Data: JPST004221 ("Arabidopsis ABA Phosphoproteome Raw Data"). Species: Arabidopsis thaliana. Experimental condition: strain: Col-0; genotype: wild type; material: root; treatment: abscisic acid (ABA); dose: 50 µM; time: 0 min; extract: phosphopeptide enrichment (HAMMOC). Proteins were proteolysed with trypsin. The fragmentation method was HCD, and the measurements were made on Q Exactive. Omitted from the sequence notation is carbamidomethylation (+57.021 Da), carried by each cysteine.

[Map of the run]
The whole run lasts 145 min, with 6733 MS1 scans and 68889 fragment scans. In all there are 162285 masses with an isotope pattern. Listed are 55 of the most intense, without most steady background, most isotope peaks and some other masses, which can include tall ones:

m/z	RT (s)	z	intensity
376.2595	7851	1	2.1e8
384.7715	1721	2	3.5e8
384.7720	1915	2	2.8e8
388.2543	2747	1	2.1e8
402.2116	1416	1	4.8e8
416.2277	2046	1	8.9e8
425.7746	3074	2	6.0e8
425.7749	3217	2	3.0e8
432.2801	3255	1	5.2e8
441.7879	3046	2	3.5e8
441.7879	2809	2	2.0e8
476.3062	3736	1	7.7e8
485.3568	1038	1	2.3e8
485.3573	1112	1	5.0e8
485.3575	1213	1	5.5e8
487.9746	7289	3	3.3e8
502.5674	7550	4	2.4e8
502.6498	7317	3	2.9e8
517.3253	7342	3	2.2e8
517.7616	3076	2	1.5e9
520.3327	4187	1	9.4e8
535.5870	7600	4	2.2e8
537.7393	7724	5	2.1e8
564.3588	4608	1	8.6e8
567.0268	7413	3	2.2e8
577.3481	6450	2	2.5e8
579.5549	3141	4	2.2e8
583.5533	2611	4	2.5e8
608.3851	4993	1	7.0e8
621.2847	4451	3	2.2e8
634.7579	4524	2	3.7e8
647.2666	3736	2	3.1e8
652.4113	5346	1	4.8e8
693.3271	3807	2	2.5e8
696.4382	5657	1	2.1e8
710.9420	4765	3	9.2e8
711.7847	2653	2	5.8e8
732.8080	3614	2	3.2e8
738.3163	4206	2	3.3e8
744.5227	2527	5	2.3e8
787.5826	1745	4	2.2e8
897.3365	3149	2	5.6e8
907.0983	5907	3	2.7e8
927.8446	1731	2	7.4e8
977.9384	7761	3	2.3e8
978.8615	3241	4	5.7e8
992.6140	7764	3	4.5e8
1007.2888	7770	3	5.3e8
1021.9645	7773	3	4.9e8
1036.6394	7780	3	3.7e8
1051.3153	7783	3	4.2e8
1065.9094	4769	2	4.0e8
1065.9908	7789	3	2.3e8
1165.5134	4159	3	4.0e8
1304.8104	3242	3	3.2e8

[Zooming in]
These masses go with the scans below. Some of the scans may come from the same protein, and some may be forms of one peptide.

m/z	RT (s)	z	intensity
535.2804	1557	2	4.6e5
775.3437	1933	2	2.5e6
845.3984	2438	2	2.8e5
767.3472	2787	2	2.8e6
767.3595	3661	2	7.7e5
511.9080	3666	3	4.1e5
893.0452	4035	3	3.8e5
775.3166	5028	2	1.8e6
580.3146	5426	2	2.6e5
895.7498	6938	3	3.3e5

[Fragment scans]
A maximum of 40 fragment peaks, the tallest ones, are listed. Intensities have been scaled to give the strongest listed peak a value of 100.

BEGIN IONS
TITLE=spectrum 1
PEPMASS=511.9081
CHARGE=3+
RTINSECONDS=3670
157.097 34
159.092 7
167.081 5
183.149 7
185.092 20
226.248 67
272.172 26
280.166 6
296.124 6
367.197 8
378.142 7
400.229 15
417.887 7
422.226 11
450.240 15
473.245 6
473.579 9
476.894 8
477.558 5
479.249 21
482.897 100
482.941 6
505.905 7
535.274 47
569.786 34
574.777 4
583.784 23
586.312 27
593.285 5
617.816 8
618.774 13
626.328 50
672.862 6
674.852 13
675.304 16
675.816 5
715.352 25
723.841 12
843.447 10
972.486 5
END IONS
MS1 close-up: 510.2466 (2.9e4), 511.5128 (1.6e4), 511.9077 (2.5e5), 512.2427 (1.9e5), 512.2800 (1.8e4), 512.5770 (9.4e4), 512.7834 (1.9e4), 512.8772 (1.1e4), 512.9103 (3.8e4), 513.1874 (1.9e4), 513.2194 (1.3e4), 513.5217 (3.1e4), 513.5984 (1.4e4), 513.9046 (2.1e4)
Fragment annotation:
272.172  y2 +PR
400.229  y3 +Q
586.312  y4 +W
715.352  y5 +E
843.447  y6 +K
422.226  y6(2+)
972.486  y7 +E
535.274  y8(2+) +P
618.774  y9(2+) +S[Phospho]
723.841  y11(2+) +PL
482.897  y11(3+)
185.092  b2 +SP
569.786  y9-98(2+)
626.328  y10-98(2+)
674.852  y11-98(2+)
167.081  b2-18
280.166  b3-18
367.197  b4-98
157.097  a2
479.249  prec-98(3+)
505.905  prec-18(3+)
378.142  int. PLS[Phospho]
159.092  W immonium
Best hit: SPLS[Phospho]PEKEWQPR (very strong, 99%)
From: Protein RNA-directed DNA methylation 3 (RDM3, F4JW79)

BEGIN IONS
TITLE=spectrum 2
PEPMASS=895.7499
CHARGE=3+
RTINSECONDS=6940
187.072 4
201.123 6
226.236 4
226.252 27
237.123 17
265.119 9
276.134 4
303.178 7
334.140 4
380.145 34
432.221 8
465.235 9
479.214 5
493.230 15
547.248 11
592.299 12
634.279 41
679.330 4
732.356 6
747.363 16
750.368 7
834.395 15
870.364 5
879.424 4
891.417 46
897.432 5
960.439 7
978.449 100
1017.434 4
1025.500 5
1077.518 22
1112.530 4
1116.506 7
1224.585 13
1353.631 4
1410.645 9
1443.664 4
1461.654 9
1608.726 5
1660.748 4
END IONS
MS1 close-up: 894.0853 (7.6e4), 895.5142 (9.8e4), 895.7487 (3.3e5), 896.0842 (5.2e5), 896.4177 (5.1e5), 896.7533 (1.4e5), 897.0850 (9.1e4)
Fragment annotation:
303.178  y2 +QR
432.221  y3 +E
547.248  y4 +D
634.279  y5 +S
747.363  y6 +I
834.395  y7 +S
891.417  y8 +G
978.449  y9 +S
1077.518  y10 +V
1224.585  y11 +F
1353.631  y12 +E
1410.645  y13 +G
1660.748  y15 +SY
265.119  b2 +TY
380.145  b3 +D
493.230  b4 +I
592.299  b5 +V
679.330  b6 +S
750.368  b7 +A
897.432  b8 +F
1025.500  b9 +Q
1112.530  b10 +S
1461.654  b13 +YGE
1608.726  b14 +F
960.439  y9-18
732.356  b7-18
879.424  b8-18
237.123  a2
465.235  a4
187.072  int. GE
201.123  int. SI
276.134  int. FQ
334.140  int. GEF
Best hit: TYDIVSAFQSYGEFVSGSISDEQR (very strong, 99%)
From: Dihydroxy-acid dehydratase, chloroplastic (DHAD, Q9LIR4)

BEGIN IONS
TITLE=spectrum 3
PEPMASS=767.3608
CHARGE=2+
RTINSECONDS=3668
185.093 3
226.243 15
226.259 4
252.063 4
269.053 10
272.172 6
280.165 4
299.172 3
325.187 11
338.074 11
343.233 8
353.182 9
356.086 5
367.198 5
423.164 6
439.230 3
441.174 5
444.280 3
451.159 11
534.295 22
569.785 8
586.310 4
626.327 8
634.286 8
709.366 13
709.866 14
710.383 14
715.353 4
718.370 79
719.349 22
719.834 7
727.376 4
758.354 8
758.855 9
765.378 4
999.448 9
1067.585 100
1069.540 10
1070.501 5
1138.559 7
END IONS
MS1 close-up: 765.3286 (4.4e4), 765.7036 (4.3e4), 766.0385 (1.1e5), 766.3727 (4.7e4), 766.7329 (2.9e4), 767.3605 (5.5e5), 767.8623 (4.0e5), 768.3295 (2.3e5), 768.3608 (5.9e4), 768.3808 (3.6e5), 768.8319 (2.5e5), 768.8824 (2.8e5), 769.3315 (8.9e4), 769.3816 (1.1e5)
Same neutral mass as scan 1, in a different charge state and at about the same time. The peaks in common include scan 1's b2, y2, y4 and y5.
Fragment annotation:
272.172  y2 +PR
586.310  y4 +WQ
715.353  y5 +E
1069.540  y8 +PEK
185.093  b2 +SP
1138.559  y9-98
569.785  y9-98(2+)
626.327  y10-98(2+)
280.165  b3-18
367.198  b4-98
718.370  prec-98(2+)
758.354  prec-18(2+)
758.855  prec-18(2+) isotope
Best hit: SPLS[Phospho]PEKEWQPR (very strong, 99%)
From: Protein RNA-directed DNA methylation 3 (RDM3, F4JW79)

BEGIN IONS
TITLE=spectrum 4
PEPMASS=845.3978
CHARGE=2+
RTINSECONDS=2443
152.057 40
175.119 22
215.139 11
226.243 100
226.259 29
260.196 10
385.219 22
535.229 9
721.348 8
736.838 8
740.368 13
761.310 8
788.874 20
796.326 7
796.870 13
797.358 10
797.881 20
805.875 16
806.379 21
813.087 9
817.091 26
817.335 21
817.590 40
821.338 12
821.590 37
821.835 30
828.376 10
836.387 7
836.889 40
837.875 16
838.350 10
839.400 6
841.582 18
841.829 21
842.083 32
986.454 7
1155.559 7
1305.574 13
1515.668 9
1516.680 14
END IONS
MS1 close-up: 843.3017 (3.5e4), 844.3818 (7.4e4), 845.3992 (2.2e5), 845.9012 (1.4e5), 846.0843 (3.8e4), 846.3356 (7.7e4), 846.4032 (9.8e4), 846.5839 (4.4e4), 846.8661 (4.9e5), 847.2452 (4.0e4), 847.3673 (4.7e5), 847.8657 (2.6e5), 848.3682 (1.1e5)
Fragment annotation:
175.119  y1 +R
535.229  y4 +MND
1305.574  y11
385.219  b3 +RID
1155.559  b10
1515.668  b13 +MND
836.387  prec-18(2+)
836.889  prec-17(2+)
1516.680  b13 isotope
Best hit: RIDTQVSPEEMNDR (weak, 60%)
From: Dihydroxy-acid dehydratase, chloroplastic (DHAD, Q9LIR4), if the peptide is right

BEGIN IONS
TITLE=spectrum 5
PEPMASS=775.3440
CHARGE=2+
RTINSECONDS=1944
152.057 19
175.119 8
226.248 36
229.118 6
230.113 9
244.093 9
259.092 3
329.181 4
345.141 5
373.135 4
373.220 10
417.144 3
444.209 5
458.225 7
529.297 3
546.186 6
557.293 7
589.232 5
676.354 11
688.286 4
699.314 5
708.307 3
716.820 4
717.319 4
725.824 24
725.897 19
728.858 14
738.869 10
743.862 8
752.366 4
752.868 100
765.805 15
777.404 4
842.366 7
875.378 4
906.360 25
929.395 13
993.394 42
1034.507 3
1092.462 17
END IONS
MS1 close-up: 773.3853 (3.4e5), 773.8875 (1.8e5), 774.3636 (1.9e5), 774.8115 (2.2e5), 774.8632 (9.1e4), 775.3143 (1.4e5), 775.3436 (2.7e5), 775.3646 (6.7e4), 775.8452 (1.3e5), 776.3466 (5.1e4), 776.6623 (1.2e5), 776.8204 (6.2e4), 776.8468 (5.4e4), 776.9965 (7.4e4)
Fragment annotation:
175.119  y1 +R
906.360  y7
993.394  y8 +S
1092.462  y9 +V
229.118  b2 +ID
458.225  b4 +TQ
557.293  b5 +V
842.366  y7-64
929.395  y8-64
529.297  a5
329.181  int. TQV
345.141  int. DTQ
444.209  int. DTQV
Best hit: IDTQVSPEEM[Oxidation]NDR (strong, 90%)
From: Dihydroxy-acid dehydratase, chloroplastic (DHAD, Q9LIR4)

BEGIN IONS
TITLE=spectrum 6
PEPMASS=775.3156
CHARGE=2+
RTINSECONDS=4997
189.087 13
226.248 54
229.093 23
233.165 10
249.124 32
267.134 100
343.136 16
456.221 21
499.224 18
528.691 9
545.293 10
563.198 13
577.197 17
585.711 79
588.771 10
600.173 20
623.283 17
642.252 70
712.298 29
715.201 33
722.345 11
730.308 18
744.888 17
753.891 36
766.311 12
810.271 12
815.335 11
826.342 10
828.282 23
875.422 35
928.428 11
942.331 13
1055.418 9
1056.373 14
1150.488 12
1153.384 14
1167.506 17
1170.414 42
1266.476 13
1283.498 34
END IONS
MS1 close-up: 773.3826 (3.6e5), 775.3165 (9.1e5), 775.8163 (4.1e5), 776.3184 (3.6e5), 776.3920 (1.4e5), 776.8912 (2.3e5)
Fragment annotation:
267.134  y2 +FT
722.345  y6
189.087  b2 +TS
600.173  b5 +S[Phospho]PM[Oxidation]
715.201  b6 +D
828.282  b7 +I
942.331  b8 +N
1056.373  b9 +N
1170.414  b10 +N
1283.498  b11 +L
249.124  y2-18
730.308  b7-98
810.271  b7-18
1153.384  b10-17
1266.476  b11-17
766.311  prec-18(2+)
229.093  int. NN
343.136  int. NNN
456.221  int. INNN
Best hit: TSS[Phospho]PM[Oxidation]DINNNLFT (strong, 90%); T[Phospho]SSPM[Oxidation]DINNNLFT (very weak, 5%)
Too few site-determining ions to place the modification firmly.
From: Trihelix transcription factor GT-2 (GT-2, Q39117)

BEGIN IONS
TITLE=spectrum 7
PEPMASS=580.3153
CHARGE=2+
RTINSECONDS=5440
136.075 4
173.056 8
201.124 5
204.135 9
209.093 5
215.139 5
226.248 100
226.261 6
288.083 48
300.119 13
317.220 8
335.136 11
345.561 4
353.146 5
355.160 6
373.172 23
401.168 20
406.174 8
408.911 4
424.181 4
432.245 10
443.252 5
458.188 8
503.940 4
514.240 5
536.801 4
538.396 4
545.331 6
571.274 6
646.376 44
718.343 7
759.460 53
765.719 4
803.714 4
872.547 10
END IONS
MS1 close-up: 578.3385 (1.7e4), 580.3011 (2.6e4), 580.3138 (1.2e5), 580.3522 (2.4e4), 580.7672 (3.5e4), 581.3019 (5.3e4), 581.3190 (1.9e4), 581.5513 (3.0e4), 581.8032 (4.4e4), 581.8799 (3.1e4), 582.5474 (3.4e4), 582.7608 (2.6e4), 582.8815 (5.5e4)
Fragment annotation:
204.135  y2 +GK
317.220  y3 +I
432.245  y4 +D
545.331  y5 +I
646.376  y6 +T
759.460  y7 +I
872.547  y8 +I
173.056  b2 +N[Deamidated]G
288.083  b3 +D
401.168  b4 +I
373.172  a4
215.139  int. IT
443.252  int. DIIT
Best hit: N[Deamidated]GDIITIDIGK (very strong, 98%)
From: Dihydroxy-acid dehydratase, chloroplastic (DHAD, Q9LIR4)

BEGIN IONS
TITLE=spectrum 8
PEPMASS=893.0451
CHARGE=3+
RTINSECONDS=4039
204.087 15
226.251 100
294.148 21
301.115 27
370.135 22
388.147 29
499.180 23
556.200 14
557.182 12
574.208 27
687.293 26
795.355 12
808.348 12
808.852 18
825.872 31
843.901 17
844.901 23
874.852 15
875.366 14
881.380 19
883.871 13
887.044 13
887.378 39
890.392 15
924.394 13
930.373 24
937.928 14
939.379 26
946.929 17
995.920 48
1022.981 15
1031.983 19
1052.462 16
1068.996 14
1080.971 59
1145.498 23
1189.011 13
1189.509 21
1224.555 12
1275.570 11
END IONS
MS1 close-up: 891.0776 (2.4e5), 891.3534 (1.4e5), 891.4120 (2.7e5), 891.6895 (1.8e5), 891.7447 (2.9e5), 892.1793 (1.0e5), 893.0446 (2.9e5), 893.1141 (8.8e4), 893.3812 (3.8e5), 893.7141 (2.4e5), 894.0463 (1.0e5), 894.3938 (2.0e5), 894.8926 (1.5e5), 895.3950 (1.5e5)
Fragment annotation:
294.148  y2 +M[Oxidation]K
795.355  y6
924.394  y7 +E
874.852  y17(2+)
939.379  y18(2+) +E
995.920  y19(2+) +L
1052.462  y20(2+) +L
1080.971  y21(2+) +G
1145.498  y22(2+) +E
1189.011  y23(2+) +S
301.115  b3 +[Acetyl]-SGN
388.147  b4 +S
574.208  b6 +EG
687.293  b7 +L
825.872  y17-98(2+)
890.392  y18-98(2+)
930.373  y18-18(2+)
946.929  y19-98(2+)
1031.983  y21-98(2+)
370.135  b4-18
499.180  b5-18
556.200  b6-18
557.182  b6-17
887.044  prec-18(3+)
887.378  prec-17(3+)
1189.509  y23(2+) isotope
Best hit: [Acetyl]-SGNSEGLLES[Phospho]SGGGVGGSVEEEKDM[Oxidation]K (weak, 50%); [Acetyl]-SGNSEGLLESS[Phospho]GGGVGGSVEEEKDM[Oxidation]K (very weak, 35%)
Too few site-determining ions to place the modification firmly.
From: Trihelix transcription factor GT-2 (GT-2, Q39117)

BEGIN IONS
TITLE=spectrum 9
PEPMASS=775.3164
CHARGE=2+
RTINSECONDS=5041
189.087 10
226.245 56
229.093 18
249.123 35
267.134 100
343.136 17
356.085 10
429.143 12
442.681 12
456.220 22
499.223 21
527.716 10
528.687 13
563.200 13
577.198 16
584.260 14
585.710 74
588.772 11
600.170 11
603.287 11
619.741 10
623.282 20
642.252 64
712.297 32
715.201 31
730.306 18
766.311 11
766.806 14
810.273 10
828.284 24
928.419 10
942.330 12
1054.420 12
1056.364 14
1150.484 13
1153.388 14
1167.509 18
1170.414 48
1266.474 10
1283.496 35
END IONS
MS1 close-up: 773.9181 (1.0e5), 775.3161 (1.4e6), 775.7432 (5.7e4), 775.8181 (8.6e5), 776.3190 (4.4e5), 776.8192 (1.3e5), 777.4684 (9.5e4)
Same precursor as scan 6. Recurring here: that scan's b5, b6, b7, b8, b9, b10, b11 and y2.
Fragment annotation:
267.134  y2 +FT
189.087  b2 +TS
356.085  b3 +S[Phospho]
600.170  b5 +PM[Oxidation]
715.201  b6 +D
828.284  b7 +I
942.330  b8 +N
1056.364  b9 +N
1170.414  b10 +N
1283.496  b11 +L
249.123  y2-18
730.306  b7-98
810.273  b7-18
1153.388  b10-17
1266.474  b11-17
766.311  prec-18(2+)
766.806  prec-17(2+)
229.093  int. NN
343.136  int. NNN
456.220  int. INNN
Best hit: TSS[Phospho]PM[Oxidation]DINNNLFT (strong, 90%); T[Phospho]SSPM[Oxidation]DINNNLFT (very weak, 5%)
Too few site-determining ions to place the modification firmly.
From: Trihelix transcription factor GT-2 (GT-2, Q39117)

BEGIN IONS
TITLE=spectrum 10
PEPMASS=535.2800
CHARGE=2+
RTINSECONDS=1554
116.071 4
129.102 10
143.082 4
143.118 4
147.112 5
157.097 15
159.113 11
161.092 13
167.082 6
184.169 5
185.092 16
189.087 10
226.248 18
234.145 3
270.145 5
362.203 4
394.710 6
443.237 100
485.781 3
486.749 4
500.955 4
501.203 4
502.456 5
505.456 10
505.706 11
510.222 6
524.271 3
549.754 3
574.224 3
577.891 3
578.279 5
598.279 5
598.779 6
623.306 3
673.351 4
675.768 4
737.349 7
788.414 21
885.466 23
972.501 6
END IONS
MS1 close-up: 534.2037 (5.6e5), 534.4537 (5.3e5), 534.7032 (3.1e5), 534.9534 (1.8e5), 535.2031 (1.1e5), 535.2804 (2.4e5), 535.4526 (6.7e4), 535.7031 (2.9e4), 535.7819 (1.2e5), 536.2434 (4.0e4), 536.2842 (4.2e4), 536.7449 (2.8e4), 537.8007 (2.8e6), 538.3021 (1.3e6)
Fragment annotation:
147.112  y1 +K
362.203  y3 +TN
578.279  y5 +TD
788.414  y7 +PI
394.710  y7(2+)
885.466  y8 +P
443.237  y8(2+)
972.501  y9 +S
486.749  y9(2+)
185.092  b2 +PS
129.102  y1-18
673.351  y6-18
167.082  b2-18
157.097  a2
524.271  int. PPITD
Best hit: PSPPITDTNK (very strong, 99%)
From: Dihydroxy-acid dehydratase, chloroplastic (DHAD, Q9LIR4)

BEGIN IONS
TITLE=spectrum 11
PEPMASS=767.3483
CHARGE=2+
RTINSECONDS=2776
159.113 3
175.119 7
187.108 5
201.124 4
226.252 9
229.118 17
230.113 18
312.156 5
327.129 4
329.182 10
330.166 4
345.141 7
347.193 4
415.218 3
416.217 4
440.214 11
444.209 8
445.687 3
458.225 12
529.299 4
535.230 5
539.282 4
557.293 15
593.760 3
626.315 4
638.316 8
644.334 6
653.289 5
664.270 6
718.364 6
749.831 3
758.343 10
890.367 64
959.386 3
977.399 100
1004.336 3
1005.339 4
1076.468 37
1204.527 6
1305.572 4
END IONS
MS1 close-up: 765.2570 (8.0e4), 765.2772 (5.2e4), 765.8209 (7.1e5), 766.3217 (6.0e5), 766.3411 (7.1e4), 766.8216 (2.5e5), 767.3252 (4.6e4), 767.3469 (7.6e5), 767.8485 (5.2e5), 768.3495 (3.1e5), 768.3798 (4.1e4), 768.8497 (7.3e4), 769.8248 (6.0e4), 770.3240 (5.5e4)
Against scan 5, the neutral mass is about 15.99 Da lighter. Recurring here: that scan's b2, b4, b5 and y1. Moved by the same mass: scan 5's y7 to 890.367, y8 to 977.399, y9 to 1076.468.
Fragment annotation:
175.119  y1 +R
535.230  y4 +MND
664.270  y5 +E
890.367  y7 +PE
445.687  y7(2+)
977.399  y8 +S
1076.468  y9 +V
1204.527  y10 +Q
1305.572  y11 +T
653.289  y11(2+)
229.118  b2 +ID
330.166  b3 +T
458.225  b4 +Q
557.293  b5 +V
959.386  y8-18
593.760  y10-18(2+)
312.156  b3-18
440.214  b4-18
539.282  b5-18
626.315  b6-18
201.124  a2
529.299  a5
758.343  prec-18(2+)
159.113  int. VS-28
187.108  int. VS
230.113  int. TQ
327.129  int. DTQ-18
329.182  int. TQV
345.141  int. DTQ
416.217  int. TQVS
444.209  int. DTQV
Best hit: IDTQVSPEEMNDR (very strong, 99%)
From: Dihydroxy-acid dehydratase, chloroplastic (DHAD, Q9LIR4)

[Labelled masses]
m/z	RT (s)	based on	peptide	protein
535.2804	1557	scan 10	PSPPITDTNK	DHAD
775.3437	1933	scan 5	IDTQVSPEEM[Oxidation]NDR	DHAD
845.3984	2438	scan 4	RIDTQVSPEEMNDR (uncertain)	DHAD, if the peptide is right
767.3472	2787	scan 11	IDTQVSPEEMNDR	DHAD
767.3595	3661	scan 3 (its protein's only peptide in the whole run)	SPLS[Phospho]PEKEWQPR	RDM3 (rests on one peptide)
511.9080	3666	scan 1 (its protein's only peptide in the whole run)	SPLS[Phospho]PEKEWQPR	RDM3 (rests on one peptide)
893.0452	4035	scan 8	[Acetyl]-SGNSEGLLES[Phospho]SGGGVGGSVEEEKDM[Oxidation]K (site uncertain)	GT-2
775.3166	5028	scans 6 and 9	TSS[Phospho]PM[Oxidation]DINNNLFT (site uncertain)	GT-2
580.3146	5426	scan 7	N[Deamidated]GDIITIDIGK	DHAD
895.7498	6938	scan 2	TYDIVSAFQSYGEFVSGSISDEQR	DHAD

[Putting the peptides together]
- Scans 2, 5, 7, 10 and 11: 4 peptides of Dihydroxy-acid dehydratase, chloroplastic (DHAD, Q9LIR4). These scans cover residues 43-52, 208-231, 549-559 and 562-574 of its 608 residues. Scan 4 may belong here too.
- Scans 6, 8 and 9: 2 peptides of Trihelix transcription factor GT-2 (GT-2, Q39117). These scans cover residues 2-27 and 563-575 of its 575 residues.